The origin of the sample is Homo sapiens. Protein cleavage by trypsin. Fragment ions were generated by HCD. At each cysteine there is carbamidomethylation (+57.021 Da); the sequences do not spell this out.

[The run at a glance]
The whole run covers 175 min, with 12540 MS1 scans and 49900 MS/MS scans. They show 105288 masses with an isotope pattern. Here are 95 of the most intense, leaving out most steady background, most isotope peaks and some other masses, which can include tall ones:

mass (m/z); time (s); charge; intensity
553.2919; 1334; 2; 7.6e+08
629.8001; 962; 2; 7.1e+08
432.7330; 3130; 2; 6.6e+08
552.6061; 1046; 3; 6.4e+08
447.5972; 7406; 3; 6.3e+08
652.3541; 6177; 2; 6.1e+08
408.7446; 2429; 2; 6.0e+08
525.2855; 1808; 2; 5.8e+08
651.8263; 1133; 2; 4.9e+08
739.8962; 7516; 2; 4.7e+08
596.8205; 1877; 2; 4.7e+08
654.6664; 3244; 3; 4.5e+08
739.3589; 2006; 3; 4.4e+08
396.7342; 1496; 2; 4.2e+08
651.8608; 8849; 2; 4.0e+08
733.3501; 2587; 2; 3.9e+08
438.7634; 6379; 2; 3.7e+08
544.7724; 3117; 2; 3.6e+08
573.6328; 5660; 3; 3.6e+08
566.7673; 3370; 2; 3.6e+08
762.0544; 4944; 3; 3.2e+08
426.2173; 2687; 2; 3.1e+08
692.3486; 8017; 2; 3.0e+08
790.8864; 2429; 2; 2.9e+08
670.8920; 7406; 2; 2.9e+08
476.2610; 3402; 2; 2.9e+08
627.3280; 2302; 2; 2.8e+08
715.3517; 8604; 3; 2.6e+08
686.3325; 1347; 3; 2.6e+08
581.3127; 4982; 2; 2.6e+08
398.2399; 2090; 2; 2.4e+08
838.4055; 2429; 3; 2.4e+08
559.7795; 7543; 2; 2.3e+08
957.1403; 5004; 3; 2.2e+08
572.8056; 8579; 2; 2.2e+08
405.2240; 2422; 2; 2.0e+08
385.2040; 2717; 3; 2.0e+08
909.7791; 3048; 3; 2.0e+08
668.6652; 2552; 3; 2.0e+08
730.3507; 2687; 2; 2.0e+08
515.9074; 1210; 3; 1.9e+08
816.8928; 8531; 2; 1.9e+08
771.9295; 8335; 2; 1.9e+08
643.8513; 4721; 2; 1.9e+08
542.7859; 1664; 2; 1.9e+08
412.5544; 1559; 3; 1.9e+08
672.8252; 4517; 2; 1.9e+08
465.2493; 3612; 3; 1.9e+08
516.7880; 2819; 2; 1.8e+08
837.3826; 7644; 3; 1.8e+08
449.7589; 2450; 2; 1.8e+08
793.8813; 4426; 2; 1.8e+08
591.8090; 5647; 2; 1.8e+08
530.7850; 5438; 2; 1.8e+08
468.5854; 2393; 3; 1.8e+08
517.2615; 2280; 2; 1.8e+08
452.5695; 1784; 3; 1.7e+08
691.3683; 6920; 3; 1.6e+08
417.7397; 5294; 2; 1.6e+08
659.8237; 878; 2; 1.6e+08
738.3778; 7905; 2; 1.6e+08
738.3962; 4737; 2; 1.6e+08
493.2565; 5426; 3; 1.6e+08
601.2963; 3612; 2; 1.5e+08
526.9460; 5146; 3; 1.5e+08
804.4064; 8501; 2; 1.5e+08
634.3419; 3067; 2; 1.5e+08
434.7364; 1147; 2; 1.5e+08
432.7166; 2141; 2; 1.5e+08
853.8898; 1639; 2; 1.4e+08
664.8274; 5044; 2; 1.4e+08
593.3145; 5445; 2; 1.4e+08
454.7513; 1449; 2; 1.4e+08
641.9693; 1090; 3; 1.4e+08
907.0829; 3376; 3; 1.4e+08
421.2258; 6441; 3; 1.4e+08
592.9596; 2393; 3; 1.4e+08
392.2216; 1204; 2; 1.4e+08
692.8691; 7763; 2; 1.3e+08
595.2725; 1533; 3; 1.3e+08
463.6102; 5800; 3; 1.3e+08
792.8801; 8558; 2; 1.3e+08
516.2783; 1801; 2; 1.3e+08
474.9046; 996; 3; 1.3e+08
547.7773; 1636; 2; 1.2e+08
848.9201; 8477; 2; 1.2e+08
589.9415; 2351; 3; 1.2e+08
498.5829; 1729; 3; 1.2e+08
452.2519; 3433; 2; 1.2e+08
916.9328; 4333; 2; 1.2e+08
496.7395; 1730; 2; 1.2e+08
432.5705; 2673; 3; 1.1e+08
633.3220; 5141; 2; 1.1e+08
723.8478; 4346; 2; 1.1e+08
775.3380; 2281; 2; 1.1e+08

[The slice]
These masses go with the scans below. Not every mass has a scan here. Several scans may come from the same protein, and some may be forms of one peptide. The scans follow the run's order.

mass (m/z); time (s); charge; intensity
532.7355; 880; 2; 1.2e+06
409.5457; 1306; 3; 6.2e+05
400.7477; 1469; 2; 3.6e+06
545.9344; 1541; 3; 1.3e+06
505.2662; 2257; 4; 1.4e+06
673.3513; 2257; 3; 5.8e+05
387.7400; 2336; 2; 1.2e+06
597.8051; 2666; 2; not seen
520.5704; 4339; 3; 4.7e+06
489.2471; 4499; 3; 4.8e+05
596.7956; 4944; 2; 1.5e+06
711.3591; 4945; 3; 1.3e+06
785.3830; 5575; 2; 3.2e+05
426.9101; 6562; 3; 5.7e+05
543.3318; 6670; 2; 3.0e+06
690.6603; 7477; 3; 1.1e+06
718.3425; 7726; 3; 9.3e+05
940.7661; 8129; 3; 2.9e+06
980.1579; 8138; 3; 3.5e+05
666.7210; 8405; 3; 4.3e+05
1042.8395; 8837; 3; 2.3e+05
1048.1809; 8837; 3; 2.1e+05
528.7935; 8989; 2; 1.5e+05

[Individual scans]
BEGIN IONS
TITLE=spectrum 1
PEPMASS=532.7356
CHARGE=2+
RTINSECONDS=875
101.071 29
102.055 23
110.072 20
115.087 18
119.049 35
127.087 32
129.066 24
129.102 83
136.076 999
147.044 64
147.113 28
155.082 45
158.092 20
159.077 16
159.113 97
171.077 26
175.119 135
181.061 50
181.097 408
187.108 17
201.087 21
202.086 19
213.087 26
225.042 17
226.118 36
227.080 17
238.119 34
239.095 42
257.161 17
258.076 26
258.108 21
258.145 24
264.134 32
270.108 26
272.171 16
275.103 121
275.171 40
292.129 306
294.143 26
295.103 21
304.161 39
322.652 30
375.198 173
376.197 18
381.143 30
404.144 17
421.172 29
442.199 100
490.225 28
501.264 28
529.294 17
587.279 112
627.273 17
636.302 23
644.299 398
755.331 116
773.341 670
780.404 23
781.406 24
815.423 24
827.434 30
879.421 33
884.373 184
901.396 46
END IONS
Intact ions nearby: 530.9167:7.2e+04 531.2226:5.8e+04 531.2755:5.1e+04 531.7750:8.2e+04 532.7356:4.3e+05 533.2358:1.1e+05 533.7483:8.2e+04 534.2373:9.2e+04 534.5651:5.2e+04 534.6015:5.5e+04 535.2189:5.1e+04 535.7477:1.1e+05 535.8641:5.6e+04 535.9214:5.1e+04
Fragment annotation: {"175.119": "y(1)", "304.161": "y(2)", "375.198": "y(3)", "490.225": "y(4)", "587.279": "y(5)", "294.143": "y(5)^2", "644.299": "y(6)", "322.652": "y(6)^2", "773.341": "y(7)", "901.396": "y(8)", "292.129": "b(2)", "421.172": "b(3)", "158.092": "y(1)-NH3", "627.273": "y(6)-NH3", "755.331": "y(7)-H2O", "884.373": "y(8)-NH3", "442.199": "y(8)-H2O^2", "275.103": "b(2)-NH3", "404.144": "b(3)-NH3", "264.134": "a(2)", "127.087": "internal GP-CO", "155.082": "internal GP", "201.087": "internal AE", "213.087": "internal PD", "258.108": "internal QE", "270.108": "internal GPD", "101.071": "immonium Q", "102.055": "immonium E", "136.076": "immonium Y"}
Peptide: YQEGPDAER [99%]
Protein: G-protein-signaling modulator 1 (GPSM1, Q86YR5)

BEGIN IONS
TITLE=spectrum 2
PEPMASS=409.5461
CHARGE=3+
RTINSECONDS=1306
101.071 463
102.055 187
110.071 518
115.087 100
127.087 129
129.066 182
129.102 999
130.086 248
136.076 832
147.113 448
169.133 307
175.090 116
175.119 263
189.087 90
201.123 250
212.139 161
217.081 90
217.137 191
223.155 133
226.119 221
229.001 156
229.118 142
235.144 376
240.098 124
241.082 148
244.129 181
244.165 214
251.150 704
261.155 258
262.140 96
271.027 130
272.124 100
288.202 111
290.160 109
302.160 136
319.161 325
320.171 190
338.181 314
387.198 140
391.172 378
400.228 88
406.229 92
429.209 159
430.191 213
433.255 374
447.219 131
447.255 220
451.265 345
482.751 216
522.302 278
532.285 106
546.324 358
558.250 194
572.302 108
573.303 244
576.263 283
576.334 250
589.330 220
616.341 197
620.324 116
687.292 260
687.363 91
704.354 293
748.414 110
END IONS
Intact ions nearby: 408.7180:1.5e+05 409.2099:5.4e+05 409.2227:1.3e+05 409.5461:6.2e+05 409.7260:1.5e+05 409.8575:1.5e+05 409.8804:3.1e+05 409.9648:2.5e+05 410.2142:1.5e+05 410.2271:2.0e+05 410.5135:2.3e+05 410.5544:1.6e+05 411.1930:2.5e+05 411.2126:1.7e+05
Fragment annotation: {"147.113": "y(1)", "262.140": "y(2)", "319.161": "y(3)", "447.219": "y(4)", "576.263": "y(5)", "251.150": "b(2)", "338.181": "b(3)", "451.265": "b(4)", "522.302": "b(5)", "129.102": "y(1)-H2O", "130.086": "y(1)-NH3", "244.129": "y(2)-H2O", "429.209": "y(4)-H2O", "430.191": "y(4)-NH3", "558.250": "y(5)-H2O", "687.292": "y(6)-NH3", "320.171": "b(3)-H2O", "433.255": "b(4)-H2O", "223.155": "a(2)", "101.071": "immonium Q", "102.055": "immonium E", "110.071": "immonium H"}
Peptide: HLSIAQEQGDK via the M+1 peak [99%]
Protein: G-protein-signaling modulator 1 (GPSM1, Q86YR5)

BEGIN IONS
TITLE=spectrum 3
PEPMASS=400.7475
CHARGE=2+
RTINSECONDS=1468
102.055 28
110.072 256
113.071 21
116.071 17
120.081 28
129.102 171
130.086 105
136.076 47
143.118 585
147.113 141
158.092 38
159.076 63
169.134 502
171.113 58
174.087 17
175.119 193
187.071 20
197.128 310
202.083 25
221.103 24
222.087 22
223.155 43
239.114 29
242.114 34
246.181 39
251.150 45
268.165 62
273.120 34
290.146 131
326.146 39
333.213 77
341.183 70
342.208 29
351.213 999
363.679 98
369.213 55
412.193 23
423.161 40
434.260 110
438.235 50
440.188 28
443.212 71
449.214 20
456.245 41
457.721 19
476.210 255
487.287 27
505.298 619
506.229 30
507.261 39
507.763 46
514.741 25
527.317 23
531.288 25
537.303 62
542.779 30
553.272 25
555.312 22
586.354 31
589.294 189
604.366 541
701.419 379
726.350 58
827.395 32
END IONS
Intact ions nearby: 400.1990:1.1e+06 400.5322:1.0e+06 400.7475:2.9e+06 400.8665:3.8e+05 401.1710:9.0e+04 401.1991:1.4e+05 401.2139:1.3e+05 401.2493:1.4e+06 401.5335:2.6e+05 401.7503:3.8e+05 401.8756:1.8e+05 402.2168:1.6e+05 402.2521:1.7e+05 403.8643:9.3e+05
Fragment annotation: {"147.113": "y(1)", "246.181": "y(2)", "333.213": "y(3)", "434.260": "y(4)", "505.298": "y(5)", "604.366": "y(6)", "701.419": "y(7)", "351.213": "y(7)^2", "197.128": "b(2)", "555.312": "b(6)", "129.102": "y(1)-H2O", "130.086": "y(1)-NH3", "487.287": "y(5)-H2O", "586.354": "y(6)-H2O", "342.208": "y(7)-H2O^2", "537.303": "b(6)-H2O", "169.134": "a(2)", "527.317": "a(6)", "268.165": "internal PVA", "369.213": "internal PVAT", "456.245": "internal PVATS"}
Peptide: VPVATSVK [99%]
Protein: Rap guanine nucleotide exchange factor 4 (RAPGEF4, Q8WZA2)
Probable co-eluting peptide: GLNSTHIGEDR, charge 3, m/z 400.20; its peaks: b(2) 171.113, y(1) 175.119, y(2) 290.146, y(4) 476.210, y(5) 589.294, y(6) 726.350, y(7) 827.395

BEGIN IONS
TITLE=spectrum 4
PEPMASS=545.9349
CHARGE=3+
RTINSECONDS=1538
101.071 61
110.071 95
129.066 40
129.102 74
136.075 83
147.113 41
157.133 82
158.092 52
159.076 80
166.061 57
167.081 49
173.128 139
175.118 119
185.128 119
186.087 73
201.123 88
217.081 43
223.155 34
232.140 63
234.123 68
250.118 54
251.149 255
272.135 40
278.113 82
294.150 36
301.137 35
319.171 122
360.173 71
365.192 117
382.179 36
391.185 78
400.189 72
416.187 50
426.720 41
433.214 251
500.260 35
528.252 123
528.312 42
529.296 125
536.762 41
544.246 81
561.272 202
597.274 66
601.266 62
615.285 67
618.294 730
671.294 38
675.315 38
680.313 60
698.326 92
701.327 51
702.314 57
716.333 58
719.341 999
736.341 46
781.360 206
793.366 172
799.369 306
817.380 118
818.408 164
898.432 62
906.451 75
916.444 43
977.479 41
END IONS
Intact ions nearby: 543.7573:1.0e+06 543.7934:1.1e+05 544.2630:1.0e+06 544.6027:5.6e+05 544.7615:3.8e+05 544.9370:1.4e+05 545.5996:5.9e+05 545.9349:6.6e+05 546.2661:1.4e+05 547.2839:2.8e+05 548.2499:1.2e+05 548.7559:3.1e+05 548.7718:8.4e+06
Fragment annotation: {"175.118": "y(1)", "232.140": "y(2)", "319.171": "y(3)", "433.214": "y(4)", "561.272": "y(5)", "618.294": "y(6)", "719.341": "y(7)", "360.173": "y(7)^2", "818.408": "y(8)", "251.149": "b(2)", "365.192": "b(3)", "528.252": "b(4)", "615.285": "b(5)", "716.333": "b(6)", "817.380": "b(7)", "916.444": "b(8)", "158.092": "y(1)-NH3", "416.187": "y(4)-NH3", "544.246": "y(5)-NH3", "272.135": "y(5)-H2O^2", "601.266": "y(6)-NH3", "301.137": "y(6)-NH3^2", "701.327": "y(7)-H2O", "702.314": "y(7)-NH3", "597.274": "b(5)-H2O", "698.326": "b(6)-H2O", "799.369": "b(7)-H2O", "400.189": "b(7)-H2O^2", "898.432": "b(8)-H2O", "223.155": "a(2)", "500.260": "a(4)", "159.076": "internal TG", "173.128": "internal TV-CO", "186.087": "internal GQ", "201.123": "internal TV", "250.118": "internal NY-CO", "278.113": "internal NY", "101.071": "immonium Q", "110.071": "immonium H", "136.075": "immonium Y"}
Peptide: LHNYSTTVTGQNSGR via the M+1 peak [99%]
Protein: Glutamate receptor ionotropic, NMDA 2B (GRIN2B, Q13224)

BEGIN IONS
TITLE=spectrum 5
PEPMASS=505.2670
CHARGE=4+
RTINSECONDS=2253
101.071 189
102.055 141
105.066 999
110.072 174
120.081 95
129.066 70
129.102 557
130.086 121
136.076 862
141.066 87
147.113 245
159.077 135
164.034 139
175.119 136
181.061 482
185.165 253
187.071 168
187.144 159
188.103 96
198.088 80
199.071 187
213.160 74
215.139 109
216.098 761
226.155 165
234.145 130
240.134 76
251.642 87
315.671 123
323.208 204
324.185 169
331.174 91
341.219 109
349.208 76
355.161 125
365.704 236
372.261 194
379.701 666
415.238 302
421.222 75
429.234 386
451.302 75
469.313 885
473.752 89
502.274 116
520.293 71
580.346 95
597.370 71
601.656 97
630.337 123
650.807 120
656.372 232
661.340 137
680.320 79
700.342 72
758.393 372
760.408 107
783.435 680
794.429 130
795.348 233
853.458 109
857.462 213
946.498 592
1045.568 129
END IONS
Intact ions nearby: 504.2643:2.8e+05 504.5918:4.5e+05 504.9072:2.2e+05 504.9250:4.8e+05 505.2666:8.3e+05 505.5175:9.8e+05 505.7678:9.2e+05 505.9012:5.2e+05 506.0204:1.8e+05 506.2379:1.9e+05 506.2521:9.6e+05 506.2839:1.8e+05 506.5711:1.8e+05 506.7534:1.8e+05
Fragment annotation: {"147.113": "y(1)", "372.261": "y(3)", "469.313": "y(4)", "597.370": "y(5)", "783.435": "y(7)", "946.498": "y(8)", "473.752": "y(8)^2", "1045.568": "y(9)", "853.458": "y(16)^2", "601.656": "y(17)^3", "216.098": "b(2)", "129.102": "y(1)-H2O", "130.086": "y(1)-NH3", "451.302": "y(4)-H2O", "580.346": "y(5)-NH3", "198.088": "b(2)-H2O", "199.071": "b(2)-NH3", "700.342": "b(7)-NH3", "188.103": "a(2)", "323.208": "internal PPK", "355.161": "internal EQP", "502.274": "internal PPVAH", "101.071": "immonium Q", "102.055": "immonium E", "110.072": "immonium H", "136.076": "immonium Y"}
Peptide: SQPPVAHAGQVYGEQPPKK [99%]
Protein: Caskin-1 (CASKIN1, Q8WXD9)

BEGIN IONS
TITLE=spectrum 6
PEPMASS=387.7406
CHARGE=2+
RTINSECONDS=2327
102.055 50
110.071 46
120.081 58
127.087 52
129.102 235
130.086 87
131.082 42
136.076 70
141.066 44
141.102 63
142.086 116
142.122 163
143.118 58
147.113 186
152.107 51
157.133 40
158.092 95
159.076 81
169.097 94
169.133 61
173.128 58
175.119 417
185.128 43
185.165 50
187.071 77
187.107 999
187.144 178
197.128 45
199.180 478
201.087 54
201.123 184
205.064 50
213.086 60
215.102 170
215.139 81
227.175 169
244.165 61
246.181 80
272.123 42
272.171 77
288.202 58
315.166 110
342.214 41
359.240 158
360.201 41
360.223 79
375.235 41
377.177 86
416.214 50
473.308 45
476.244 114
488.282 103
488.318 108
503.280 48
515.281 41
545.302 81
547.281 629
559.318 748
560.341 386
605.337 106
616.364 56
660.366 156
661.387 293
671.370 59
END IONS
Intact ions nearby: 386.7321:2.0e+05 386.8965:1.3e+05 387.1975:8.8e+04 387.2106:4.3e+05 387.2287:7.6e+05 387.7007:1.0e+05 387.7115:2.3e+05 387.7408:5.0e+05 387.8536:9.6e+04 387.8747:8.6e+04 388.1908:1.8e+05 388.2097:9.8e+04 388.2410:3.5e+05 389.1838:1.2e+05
Fragment annotation: {"147.113": "y(1)", "246.181": "y(2)", "360.223": "y(3)", "473.308": "y(4)", "560.341": "y(5)", "661.387": "y(6)", "215.139": "b(2)", "129.102": "y(1)-H2O", "130.086": "y(1)-NH3", "342.214": "y(3)-H2O", "197.128": "b(2)-H2O", "187.144": "a(2)"}
Peptide: LTSLNVK [98%]
Protein: Caskin-1 (CASKIN1, Q8WXD9) (or a close relative)

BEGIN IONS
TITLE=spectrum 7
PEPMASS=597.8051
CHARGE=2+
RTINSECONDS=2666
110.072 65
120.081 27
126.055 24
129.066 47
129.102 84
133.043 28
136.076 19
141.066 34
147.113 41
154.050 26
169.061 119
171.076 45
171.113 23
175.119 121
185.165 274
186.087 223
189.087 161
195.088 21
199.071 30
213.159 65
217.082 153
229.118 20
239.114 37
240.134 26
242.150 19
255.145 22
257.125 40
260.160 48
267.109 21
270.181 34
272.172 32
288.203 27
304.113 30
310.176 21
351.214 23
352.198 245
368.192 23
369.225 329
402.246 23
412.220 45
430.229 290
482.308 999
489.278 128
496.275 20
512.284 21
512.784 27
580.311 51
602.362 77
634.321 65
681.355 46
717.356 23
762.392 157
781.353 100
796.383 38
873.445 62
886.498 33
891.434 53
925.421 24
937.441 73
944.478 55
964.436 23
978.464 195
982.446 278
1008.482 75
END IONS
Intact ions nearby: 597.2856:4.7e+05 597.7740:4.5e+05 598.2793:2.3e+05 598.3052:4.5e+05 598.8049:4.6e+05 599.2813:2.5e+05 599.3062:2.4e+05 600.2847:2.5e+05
Fragment annotation: {"147.113": "y(1)", "310.176": "y(2)", "496.275": "y(4)", "681.355": "y(6)", "796.383": "y(7)", "925.421": "y(8)", "982.446": "y(9)", "213.159": "b(2)", "270.181": "b(3)", "129.102": "y(1)-H2O", "964.436": "y(9)-H2O", "185.165": "a(2)", "136.076": "immonium Y"}
Peptide: VIGEDGQSVYK [99%]
Protein: Serine/threonine-protein kinase TBK1 (TBK1, Q9UHD2)

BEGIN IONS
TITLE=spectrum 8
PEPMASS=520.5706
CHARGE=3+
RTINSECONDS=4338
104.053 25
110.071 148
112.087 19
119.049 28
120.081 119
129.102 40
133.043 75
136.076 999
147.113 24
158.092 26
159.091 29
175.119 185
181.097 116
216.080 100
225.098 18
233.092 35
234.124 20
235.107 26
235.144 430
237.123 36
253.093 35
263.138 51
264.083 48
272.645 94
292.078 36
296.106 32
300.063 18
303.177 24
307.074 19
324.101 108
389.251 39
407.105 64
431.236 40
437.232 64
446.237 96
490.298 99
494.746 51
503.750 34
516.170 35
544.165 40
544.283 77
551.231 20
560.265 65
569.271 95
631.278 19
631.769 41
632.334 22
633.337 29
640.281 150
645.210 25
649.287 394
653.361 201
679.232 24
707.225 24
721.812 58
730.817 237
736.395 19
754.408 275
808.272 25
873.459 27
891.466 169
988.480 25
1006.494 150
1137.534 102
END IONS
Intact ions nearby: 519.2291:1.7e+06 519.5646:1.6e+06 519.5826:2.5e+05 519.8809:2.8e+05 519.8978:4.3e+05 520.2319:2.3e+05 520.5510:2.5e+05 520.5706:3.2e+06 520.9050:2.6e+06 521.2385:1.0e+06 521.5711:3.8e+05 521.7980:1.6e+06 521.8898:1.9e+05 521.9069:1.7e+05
Fragment annotation: {"175.119": "y(1)", "389.251": "y(3)", "490.298": "y(4)", "653.361": "y(5)", "754.408": "y(6)", "891.466": "y(7)", "446.237": "y(7)^2", "1006.494": "y(8)", "503.750": "y(8)^2", "1137.534": "y(9)", "569.271": "y(9)^2", "649.287": "y(10)^2", "730.817": "y(11)^2", "263.138": "b(2)", "158.092": "y(1)-NH3", "736.395": "y(6)-H2O", "873.459": "y(7)-H2O", "437.232": "y(7)-H2O^2", "988.480": "y(8)-H2O", "494.746": "y(8)-H2O^2", "560.265": "y(9)-H2O^2", "640.281": "y(10)-H2O^2", "721.812": "y(11)-H2O^2", "235.144": "a(2)", "225.098": "internal DH-CO", "253.093": "internal DH", "264.083": "internal CM-CO", "292.078": "internal CM", "296.106": "internal YC-CO", "324.101": "internal YC", "407.105": "internal CMD", "544.165": "internal CMDH", "104.053": "immonium M", "110.071": "immonium H", "112.087": "immonium R-NH3", "133.043": "immonium C(cam)", "136.076": "immonium Y"}
Peptide: VYCMDHTYTTIR [99%]
Protein: Rap guanine nucleotide exchange factor 4 (RAPGEF4, Q8WZA2)

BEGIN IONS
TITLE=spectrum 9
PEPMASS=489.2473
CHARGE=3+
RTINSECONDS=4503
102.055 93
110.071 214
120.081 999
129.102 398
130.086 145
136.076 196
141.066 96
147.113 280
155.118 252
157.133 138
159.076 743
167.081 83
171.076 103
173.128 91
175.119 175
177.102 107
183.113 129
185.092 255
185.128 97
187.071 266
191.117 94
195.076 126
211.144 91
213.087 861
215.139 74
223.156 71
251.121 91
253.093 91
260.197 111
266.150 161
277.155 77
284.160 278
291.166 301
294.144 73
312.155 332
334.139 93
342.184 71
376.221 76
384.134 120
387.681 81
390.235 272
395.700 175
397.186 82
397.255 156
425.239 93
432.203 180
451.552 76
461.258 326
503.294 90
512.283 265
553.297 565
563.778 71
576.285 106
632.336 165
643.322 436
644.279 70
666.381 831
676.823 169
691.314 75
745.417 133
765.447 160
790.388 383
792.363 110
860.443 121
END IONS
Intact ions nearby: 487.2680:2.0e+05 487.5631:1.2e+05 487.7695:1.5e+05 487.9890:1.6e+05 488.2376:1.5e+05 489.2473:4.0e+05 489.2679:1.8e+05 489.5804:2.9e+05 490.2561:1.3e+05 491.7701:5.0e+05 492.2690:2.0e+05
Fragment annotation: {"175.119": "y(1)", "503.294": "y(4)", "632.336": "y(5)", "745.417": "y(6)", "860.443": "y(7)", "563.778": "y(9)^2", "676.823": "y(11)^2", "451.552": "y(11)^3", "211.144": "b(2)", "102.055": "immonium E", "110.071": "immonium H"}
Peptide: IPEEHDLESQIR [90%]
Protein: Regulatory-associated protein of mTOR (RPTOR, Q8N122)
Probable co-eluting peptide: DAFMDHLK, charge 2, m/z 488.73; its peaks: y(1) 147.113, b(2) 187.071, y(2) 260.197, b(3) 334.139, y(3) 397.255, y(4) 512.283, y(5) 643.322, y(6) 790.388

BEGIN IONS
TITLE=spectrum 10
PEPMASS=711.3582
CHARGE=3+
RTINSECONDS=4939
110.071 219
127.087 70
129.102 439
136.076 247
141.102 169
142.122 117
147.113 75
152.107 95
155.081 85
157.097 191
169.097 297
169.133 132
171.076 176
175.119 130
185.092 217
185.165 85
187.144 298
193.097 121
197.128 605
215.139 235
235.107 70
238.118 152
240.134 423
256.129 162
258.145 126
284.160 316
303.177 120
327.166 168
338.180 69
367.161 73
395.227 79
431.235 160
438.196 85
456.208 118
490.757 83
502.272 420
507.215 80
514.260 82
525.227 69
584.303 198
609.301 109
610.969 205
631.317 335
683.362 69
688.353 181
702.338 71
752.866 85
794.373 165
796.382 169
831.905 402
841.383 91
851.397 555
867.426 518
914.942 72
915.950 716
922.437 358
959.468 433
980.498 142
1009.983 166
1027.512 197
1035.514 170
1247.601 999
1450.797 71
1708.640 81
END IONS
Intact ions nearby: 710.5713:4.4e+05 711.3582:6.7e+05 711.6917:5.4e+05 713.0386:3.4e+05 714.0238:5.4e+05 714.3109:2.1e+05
Fragment annotation: {"175.119": "y(1)", "303.177": "y(3)", "431.235": "y(4)", "502.272": "y(5)", "631.317": "y(6)", "794.373": "y(7)", "851.397": "y(8)", "922.437": "y(9)", "1035.514": "y(10)", "1247.601": "y(12)", "688.353": "y(13)^2", "752.866": "y(14)^2", "796.382": "y(15)^2", "831.905": "y(16)^2", "867.426": "y(17)^2", "915.950": "y(18)^2", "610.969": "y(18)^3", "959.468": "y(19)^2", "1009.983": "y(20)^2", "215.139": "b(2)", "197.128": "b(2)-H2O", "284.160": "b(3)-H2O", "187.144": "a(2)", "141.102": "internal PA-CO", "157.097": "internal SP-CO", "169.097": "internal PA", "185.092": "internal SP", "238.118": "internal SPA-H2O", "240.134": "internal PAA", "256.129": "internal SPA", "258.145": "internal EK", "327.166": "internal SPAA", "456.208": "internal PAASE", "584.303": "internal PAASEK", "136.076": "immonium Y"}
Peptide: LTSPAASEKPDLAGYEAQGAR [99%]
Protein: G-protein-signaling modulator 1 (GPSM1, Q86YR5)

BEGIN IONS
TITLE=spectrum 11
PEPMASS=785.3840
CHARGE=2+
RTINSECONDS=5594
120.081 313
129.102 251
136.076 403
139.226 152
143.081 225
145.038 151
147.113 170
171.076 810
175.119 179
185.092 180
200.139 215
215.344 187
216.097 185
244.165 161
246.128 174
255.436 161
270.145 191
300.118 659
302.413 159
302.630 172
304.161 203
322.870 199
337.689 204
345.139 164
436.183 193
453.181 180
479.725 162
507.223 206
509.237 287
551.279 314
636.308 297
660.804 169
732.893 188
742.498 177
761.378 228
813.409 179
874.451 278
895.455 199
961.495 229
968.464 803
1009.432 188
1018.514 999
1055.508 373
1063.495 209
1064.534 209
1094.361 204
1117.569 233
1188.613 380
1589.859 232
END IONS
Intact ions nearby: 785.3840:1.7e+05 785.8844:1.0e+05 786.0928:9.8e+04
Fragment annotation: {"175.119": "y(1)", "304.161": "y(2)", "761.378": "y(6)", "874.451": "y(7)", "961.495": "y(8)", "1018.514": "y(9)", "1117.569": "y(10)", "1188.613": "y(11)", "453.181": "b(4)", "136.076": "immonium Y"}
Peptide: AYM(+15.99)AVGSLTINEER [99%]
Protein: Glutamate receptor ionotropic, NMDA 2B (GRIN2B, Q13224)

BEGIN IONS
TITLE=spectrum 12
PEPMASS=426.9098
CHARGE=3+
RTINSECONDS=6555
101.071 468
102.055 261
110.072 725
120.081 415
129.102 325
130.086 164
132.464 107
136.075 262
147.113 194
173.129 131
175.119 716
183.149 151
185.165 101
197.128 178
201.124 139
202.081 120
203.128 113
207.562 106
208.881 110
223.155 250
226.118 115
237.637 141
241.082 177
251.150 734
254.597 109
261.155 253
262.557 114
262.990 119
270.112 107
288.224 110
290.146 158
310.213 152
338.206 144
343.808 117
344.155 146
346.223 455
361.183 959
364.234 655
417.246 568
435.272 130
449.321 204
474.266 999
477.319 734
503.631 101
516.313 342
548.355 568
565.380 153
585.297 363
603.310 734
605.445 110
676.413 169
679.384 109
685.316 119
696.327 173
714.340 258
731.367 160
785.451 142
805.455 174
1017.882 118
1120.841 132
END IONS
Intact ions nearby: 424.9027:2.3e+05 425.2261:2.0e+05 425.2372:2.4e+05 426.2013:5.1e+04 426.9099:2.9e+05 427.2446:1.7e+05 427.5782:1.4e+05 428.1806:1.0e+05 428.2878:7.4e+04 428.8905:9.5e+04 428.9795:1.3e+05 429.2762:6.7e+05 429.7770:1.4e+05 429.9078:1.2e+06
Fragment annotation: {"175.119": "y(1)", "290.146": "y(2)", "361.183": "y(3)", "474.266": "y(4)", "237.637": "y(4)^2", "603.310": "y(5)", "731.367": "y(6)", "251.150": "b(2)", "364.234": "b(3)", "477.319": "b(4)", "548.355": "b(5)", "676.413": "b(6)", "805.455": "b(7)", "344.155": "y(3)-NH3", "585.297": "y(5)-H2O", "714.340": "y(6)-NH3", "346.223": "b(3)-H2O", "223.155": "a(2)", "449.321": "a(4)", "101.071": "immonium Q", "102.055": "immonium E", "110.072": "immonium H"}
Peptide: HLLIAQELADR [99%]
Protein: G-protein-signaling modulator 1 (GPSM1, Q86YR5)

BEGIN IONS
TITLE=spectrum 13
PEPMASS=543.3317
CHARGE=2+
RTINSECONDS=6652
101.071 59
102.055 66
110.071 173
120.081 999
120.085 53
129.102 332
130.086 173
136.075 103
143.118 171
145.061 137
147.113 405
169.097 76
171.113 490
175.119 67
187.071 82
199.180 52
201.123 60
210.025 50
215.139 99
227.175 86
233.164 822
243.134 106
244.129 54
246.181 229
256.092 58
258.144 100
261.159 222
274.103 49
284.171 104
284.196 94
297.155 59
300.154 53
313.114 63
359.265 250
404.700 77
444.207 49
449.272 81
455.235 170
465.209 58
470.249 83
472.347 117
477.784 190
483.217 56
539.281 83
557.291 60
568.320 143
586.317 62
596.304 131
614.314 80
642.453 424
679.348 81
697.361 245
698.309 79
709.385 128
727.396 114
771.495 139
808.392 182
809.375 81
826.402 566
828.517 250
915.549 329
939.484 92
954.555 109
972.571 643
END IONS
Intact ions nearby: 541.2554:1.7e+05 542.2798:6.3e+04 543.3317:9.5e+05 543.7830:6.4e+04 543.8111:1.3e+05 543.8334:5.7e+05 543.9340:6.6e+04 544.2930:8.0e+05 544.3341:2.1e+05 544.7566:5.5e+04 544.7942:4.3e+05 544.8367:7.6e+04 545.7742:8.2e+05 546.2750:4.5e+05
Fragment annotation: {"147.113": "y(1)", "246.181": "y(2)", "359.265": "y(3)", "472.347": "y(4)", "642.453": "y(6)", "771.495": "y(7)", "828.517": "y(8)", "915.549": "y(9)", "972.571": "y(10)", "171.113": "b(2)", "258.144": "b(3)", "444.207": "b(5)", "614.314": "b(7)", "727.396": "b(8)", "129.102": "y(1)-H2O", "130.086": "y(1)-NH3", "449.272": "y(9)-H2O^2", "954.555": "y(10)-H2O", "477.784": "y(10)-H2O^2", "297.155": "b(4)-H2O", "483.217": "b(6)-H2O", "596.304": "b(7)-H2O", "709.385": "b(8)-H2O", "143.118": "a(2)", "586.317": "a(7)", "145.061": "internal GS", "187.071": "internal GE", "199.180": "internal LI-CO", "227.175": "internal LI", "256.092": "internal SGE-H2O", "274.103": "internal SGE", "284.196": "internal GLI", "300.154": "internal EGL", "102.055": "immonium E"}
Peptide: LGSGEGLIIVK [99%]
Protein: Rap guanine nucleotide exchange factor 4 (RAPGEF4, Q8WZA2)

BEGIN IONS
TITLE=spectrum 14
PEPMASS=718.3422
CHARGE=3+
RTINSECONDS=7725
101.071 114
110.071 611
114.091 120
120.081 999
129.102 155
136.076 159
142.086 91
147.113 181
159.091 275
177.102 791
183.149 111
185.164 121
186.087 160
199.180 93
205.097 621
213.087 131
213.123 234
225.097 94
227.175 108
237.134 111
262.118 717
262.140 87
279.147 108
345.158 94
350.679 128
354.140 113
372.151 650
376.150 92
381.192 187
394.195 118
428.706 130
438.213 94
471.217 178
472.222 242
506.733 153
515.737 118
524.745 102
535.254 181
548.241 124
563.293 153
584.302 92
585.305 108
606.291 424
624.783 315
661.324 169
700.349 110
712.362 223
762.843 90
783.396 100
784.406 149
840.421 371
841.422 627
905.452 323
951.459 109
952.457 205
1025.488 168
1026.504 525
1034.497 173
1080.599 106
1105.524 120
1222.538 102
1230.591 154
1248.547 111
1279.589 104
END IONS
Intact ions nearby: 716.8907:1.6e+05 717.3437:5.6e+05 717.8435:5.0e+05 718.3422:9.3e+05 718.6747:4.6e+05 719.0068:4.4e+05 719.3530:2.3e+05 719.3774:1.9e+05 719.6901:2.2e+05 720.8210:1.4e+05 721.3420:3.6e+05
Fragment annotation: {"147.113": "y(1)", "262.140": "y(2)", "535.254": "y(4)", "606.291": "y(5)", "905.452": "y(7)", "1034.497": "y(8)", "1105.524": "y(9)", "1279.589": "y(11)", "142.086": "b(1)", "213.123": "b(2)", "563.293": "b(6)", "700.349": "b(7)", "350.679": "b(7)^2", "394.195": "b(8)^2", "524.745": "b(11)^2", "624.783": "b(13)^2", "129.102": "y(1)-H2O", "428.706": "b(9)-H2O^2", "472.222": "b(10)-H2O^2", "515.737": "b(11)-H2O^2", "114.091": "a(1)", "345.158": "internal IAC", "110.071": "immonium H", "159.091": "immonium W"}
Peptide: (+42.01)-VAAHAAHSSSSAEWIACLDK [99%]
Protein: Rap guanine nucleotide exchange factor 4 (RAPGEF4, Q8WZA2)
Probable co-eluting peptide: GFGFGQGAGALVHSE, charge 2, m/z 717.34; its peaks: b(2) 205.097, b(3) 262.118, y(3) 372.151, y(4) 471.217, y(5) 584.302, y(7) 712.362, y(8) 783.396, y(9) 840.421

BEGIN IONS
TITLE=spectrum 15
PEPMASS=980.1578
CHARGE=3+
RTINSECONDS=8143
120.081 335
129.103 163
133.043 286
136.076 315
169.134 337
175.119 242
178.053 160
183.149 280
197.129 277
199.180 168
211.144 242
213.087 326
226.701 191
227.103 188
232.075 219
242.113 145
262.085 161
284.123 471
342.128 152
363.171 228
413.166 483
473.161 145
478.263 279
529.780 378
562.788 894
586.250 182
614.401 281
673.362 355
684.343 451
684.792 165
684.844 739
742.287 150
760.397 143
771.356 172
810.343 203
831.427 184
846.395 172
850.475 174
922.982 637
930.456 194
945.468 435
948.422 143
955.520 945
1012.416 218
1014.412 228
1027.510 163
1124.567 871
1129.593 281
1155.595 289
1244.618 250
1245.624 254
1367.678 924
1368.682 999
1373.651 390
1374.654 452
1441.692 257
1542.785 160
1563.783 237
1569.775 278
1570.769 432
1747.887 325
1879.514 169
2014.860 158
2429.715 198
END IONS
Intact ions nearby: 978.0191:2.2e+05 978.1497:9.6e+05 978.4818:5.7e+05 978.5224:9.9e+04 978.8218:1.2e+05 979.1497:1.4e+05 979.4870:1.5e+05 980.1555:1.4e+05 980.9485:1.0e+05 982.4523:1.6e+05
Fragment annotation: {"175.119": "y(1)", "614.401": "y(6)", "955.520": "y(9)", "478.263": "y(9)^2", "1155.595": "y(11)", "1367.678": "y(13)", "684.343": "y(13)^2", "1563.783": "y(15)", "673.362": "b(7)", "760.397": "b(8)", "831.427": "b(9)", "945.468": "b(10)", "529.780": "b(11)^2", "1129.593": "b(12)", "1244.618": "b(13)", "1373.651": "b(14)", "1569.775": "b(16)", "284.123": "internal PDA", "342.128": "internal DEP", "413.166": "internal ADEP", "684.844": "y(13)^2 M+1", "1245.624": "b(13) M+1", "1368.682": "y(13) M+1", "1374.654": "b(14) M+1", "1570.769": "b(16) M+1"}
Peptide: RSSSALASANLADEPVPDAEPEDGLLGVR via the M+2 peak [90%]
Protein: Caskin-1 (CASKIN1, Q8WXD9)

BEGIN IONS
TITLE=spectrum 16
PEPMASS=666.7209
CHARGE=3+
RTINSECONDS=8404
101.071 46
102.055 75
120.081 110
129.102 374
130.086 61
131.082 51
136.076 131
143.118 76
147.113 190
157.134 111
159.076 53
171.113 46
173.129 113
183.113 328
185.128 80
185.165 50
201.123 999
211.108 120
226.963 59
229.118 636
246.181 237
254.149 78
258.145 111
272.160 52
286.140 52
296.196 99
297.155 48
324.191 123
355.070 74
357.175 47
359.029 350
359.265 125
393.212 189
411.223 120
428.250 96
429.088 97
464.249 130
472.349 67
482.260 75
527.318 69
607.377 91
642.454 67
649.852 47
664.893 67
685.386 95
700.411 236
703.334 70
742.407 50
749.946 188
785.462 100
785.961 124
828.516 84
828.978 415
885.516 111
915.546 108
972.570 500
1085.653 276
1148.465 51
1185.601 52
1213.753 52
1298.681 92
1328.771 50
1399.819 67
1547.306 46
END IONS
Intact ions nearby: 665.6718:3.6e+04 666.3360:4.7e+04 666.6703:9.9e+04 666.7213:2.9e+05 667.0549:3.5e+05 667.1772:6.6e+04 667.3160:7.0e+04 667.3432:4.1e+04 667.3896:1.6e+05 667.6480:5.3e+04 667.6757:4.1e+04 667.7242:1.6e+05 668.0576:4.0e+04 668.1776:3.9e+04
Compared with scan 13, this peptide measures about 912.49 Da heavier. Shared peaks include scan 13's y(1), y(2), y(3), y(4), y(6), y(8), y(9) and y(10).
Fragment annotation: {"147.113": "y(1)", "246.181": "y(2)", "359.265": "y(3)", "472.349": "y(4)", "642.454": "y(6)", "828.516": "y(8)", "915.546": "y(9)", "972.570": "y(10)", "1085.653": "y(11)", "1213.753": "y(12)", "607.377": "y(12)^2", "1328.771": "y(13)", "664.893": "y(13)^2", "1399.819": "y(14)", "700.411": "y(14)^2", "749.946": "y(15)^2", "785.462": "y(16)^2", "828.978": "y(17)^2", "885.516": "y(18)^2", "229.118": "b(2)", "129.102": "y(1)-H2O", "130.086": "y(1)-NH3", "211.108": "b(2)-H2O", "324.191": "b(3)-H2O", "411.223": "b(4)-H2O", "482.260": "b(5)-H2O", "102.055": "a(1)", "201.123": "a(2)", "131.082": "internal SA-CO", "143.118": "internal AV-CO", "159.076": "internal SA", "171.113": "internal AV", "254.149": "internal ISA-H2O", "258.145": "internal SAV", "272.160": "internal ISA", "286.140": "internal VAD", "357.175": "internal AVAD", "428.250": "internal ADKL", "785.961": "y(16)^2 M+1"}
Peptide: EVISAVADKLGSGEGLIIVK [99%]
Protein: Rap guanine nucleotide exchange factor 4 (RAPGEF4, Q8WZA2)

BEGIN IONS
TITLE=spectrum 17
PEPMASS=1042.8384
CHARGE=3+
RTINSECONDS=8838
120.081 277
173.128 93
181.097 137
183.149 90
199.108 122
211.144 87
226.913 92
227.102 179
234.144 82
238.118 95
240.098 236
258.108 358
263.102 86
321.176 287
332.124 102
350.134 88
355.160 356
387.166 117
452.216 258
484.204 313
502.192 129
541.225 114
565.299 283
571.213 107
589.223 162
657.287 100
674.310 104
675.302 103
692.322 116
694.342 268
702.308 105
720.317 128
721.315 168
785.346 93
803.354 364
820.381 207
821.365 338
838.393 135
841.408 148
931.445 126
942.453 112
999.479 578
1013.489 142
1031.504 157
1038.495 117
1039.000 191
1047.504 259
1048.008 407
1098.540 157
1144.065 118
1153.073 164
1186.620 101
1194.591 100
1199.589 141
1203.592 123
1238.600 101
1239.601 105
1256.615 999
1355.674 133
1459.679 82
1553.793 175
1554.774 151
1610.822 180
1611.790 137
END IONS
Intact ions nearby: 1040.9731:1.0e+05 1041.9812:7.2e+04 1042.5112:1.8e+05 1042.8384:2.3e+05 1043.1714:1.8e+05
Fragment annotation: {"234.144": "y(2)", "321.176": "y(3)", "452.216": "y(4)", "565.299": "y(5)", "694.342": "y(6)", "841.408": "y(7)", "942.453": "y(8)", "999.479": "y(9)", "1098.540": "y(10)", "1199.589": "y(11)", "1256.615": "y(12)", "1355.674": "y(13)", "1553.793": "y(15)", "1610.822": "y(16)", "1047.504": "y(20)^2", "258.108": "b(2)", "720.317": "b(6)", "821.365": "b(7)", "1031.504": "b(9)", "1238.600": "y(12)-H2O", "1038.495": "y(20)-H2O^2", "1039.000": "y(20)-NH3^2", "1144.065": "y(22)-NH3^2", "1194.591": "y(23)-NH3^2", "240.098": "b(2)-H2O", "387.166": "b(3)-H2O", "502.192": "b(4)-H2O", "589.223": "b(5)-H2O", "702.308": "b(6)-H2O", "803.354": "b(7)-H2O", "1013.489": "b(9)-H2O", "692.322": "a(6)", "181.097": "internal TP-H2O", "183.149": "internal PL-CO", "199.108": "internal TP", "211.144": "internal PL", "227.102": "internal PE", "263.102": "internal FD", "332.124": "internal FDS-H2O", "350.134": "internal FDS", "355.160": "internal PEQ", "484.204": "internal PEQE", "541.225": "internal PEQEG", "120.081": "immonium F", "721.315": "b(6) M+1", "1048.008": "y(20)^2 M+1", "1239.601": "y(12)-H2O M+1"}
Peptide: EQFDSLTPLPEQEGPTVGTVGTFELMSSK via the M+2 peak [65%]; alternatively EQFDSLTPLPEQ(+0.98)EGPTVGTVGTFELMSSK via the M+1 peak [35%]
Deamidation and a 13C precursor both add about 1 Da.
Protein: Rap guanine nucleotide exchange factor 4 (RAPGEF4, Q8WZA2)

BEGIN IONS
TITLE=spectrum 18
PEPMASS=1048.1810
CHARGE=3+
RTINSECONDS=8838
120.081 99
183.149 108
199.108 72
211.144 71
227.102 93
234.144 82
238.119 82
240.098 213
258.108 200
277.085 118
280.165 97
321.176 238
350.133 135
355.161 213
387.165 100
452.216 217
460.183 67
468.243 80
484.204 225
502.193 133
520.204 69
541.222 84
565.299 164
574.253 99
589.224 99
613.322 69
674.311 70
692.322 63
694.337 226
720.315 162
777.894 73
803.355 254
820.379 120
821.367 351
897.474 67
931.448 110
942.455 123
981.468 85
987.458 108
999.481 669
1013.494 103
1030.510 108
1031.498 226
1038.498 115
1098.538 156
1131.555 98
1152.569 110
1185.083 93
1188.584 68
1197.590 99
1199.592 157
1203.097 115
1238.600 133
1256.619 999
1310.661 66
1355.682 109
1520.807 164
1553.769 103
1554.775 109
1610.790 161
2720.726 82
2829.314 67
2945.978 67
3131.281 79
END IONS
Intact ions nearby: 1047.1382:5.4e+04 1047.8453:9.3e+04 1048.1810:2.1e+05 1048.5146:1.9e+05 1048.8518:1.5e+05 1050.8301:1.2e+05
Fragment annotation: {"234.144": "y(2)", "321.176": "y(3)", "452.216": "y(4)", "565.299": "y(5)", "694.337": "y(6)", "942.455": "y(8)", "999.481": "y(9)", "1098.538": "y(10)", "1199.592": "y(11)", "1256.619": "y(12)", "1355.682": "y(13)", "1553.769": "y(15)", "1610.790": "y(16)", "258.108": "b(2)", "520.204": "b(4)", "720.315": "b(6)", "821.367": "b(7)", "1031.498": "b(9)", "981.468": "y(9)-H2O", "1238.600": "y(12)-H2O", "240.098": "b(2)-H2O", "387.165": "b(3)-H2O", "502.193": "b(4)-H2O", "589.224": "b(5)-H2O", "803.355": "b(7)-H2O", "1013.494": "b(9)-H2O", "692.322": "a(6)", "183.149": "internal PL-CO", "199.108": "internal TP", "211.144": "internal PL", "350.133": "internal FDS", "120.081": "immonium F", "1554.775": "y(15) M+1"}
Peptide: EQFDSLTPLP(+15.99)EQEGPTVGTVGTFELMSSK via the M+2 peak [80%]; alternatively EQFDSLTPLPEQEGP(+15.99)TVGTVGTFELMSSK via the M+2 peak [10%]
The fragments leave the site open.
Protein: Rap guanine nucleotide exchange factor 4 (RAPGEF4, Q8WZA2)

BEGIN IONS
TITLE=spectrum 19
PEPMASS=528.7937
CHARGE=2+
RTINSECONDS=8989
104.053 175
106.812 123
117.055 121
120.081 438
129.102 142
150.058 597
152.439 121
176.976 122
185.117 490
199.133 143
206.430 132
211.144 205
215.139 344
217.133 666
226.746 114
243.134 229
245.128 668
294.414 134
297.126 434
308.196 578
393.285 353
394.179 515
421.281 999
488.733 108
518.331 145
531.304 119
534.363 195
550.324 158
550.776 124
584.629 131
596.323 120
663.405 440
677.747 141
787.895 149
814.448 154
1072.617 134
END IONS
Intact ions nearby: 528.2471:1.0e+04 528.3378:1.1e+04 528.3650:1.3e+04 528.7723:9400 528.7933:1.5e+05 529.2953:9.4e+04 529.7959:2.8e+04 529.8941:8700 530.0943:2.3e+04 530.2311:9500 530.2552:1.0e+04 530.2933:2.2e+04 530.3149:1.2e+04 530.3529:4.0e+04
Fragment annotation: {"150.058": "y(1)", "297.126": "y(2)", "394.179": "y(3)", "814.448": "y(7)", "243.134": "b(2)", "550.324": "b(5)", "663.405": "b(6)", "215.139": "a(2)", "308.196": "internal PPL", "421.281": "internal PPLI", "518.331": "internal PPLIP", "104.053": "immonium M", "120.081": "immonium F"}
Peptide: LEPPLIPFM [99%]
Protein: Rap guanine nucleotide exchange factor 4 (RAPGEF4, Q8WZA2)

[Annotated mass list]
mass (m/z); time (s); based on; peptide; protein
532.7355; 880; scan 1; YQEGPDAER; GPSM1
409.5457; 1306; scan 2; HLSIAQEQGDK via the M+1 peak; GPSM1
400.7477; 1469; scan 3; VPVATSVK; RAPGEF4
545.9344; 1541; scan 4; LHNYSTTVTGQNSGR via the M+1 peak; GRIN2B
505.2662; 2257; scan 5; SQPPVAHAGQVYGEQPPKK; CASKIN1
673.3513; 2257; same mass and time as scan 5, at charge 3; SQPPVAHAGQVYGEQPPKK; CASKIN1
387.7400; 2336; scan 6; LTSLNVK; CASKIN1 (or a close relative)
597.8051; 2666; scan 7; VIGEDGQSVYK; TBK1
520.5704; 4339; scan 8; VYCMDHTYTTIR; RAPGEF4
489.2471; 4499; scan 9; IPEEHDLESQIR; RPTOR
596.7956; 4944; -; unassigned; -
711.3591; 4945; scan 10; LTSPAASEKPDLAGYEAQGAR; GPSM1
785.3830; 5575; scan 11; AYM(+15.99)AVGSLTINEER; GRIN2B
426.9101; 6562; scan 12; HLLIAQELADR; GPSM1
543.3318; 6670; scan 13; LGSGEGLIIVK; RAPGEF4
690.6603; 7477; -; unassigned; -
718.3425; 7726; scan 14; (+42.01)-VAAHAAHSSSSAEWIACLDK; RAPGEF4
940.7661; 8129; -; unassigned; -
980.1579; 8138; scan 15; RSSSALASANLADEPVPDAEPEDGLLGVR via the M+2 peak; CASKIN1
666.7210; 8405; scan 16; EVISAVADKLGSGEGLIIVK; RAPGEF4
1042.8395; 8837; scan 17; EQFDSLTPLPEQEGPTVGTVGTFELMSSK via the M+2 peak (uncertain); RAPGEF4
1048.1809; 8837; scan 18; EQFDSLTPLP(+15.99)EQEGPTVGTVGTFELMSSK via the M+2 peak (site uncertain); RAPGEF4
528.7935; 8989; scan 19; LEPPLIPFM; RAPGEF4

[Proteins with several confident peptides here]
- Scans 1, 2, 10 and 12: 4 peptides of G-protein-signaling modulator 1 (GPSM1, Q86YR5). These scans cover residues 132-142, 315-325, 385-405 and 455-463 of its 675 residues.
- Scans 3, 8, 13, 14, 16, 17, 18 and 19: 7 peptides of Rap guanine nucleotide exchange factor 4 (RAPGEF4, Q8WZA2). These scans cover residues 2-21, 674-713, 746-774 and 916-924 of its 1011 residues.
- Scans 4 and 11: 2 peptides of Glutamate receptor ionotropic, NMDA 2B (GRIN2B, Q13224). These scans cover residues 506-519 and 1222-1236 of its 1484 residues.
- Scans 5, 6 and 15: 3 peptides of Caskin-1 (CASKIN1, Q8WXD9). These scans cover residues 298-304, 446-464 and 952-980 of its 1431 residues. 1 of the peptides could also come from a close relative.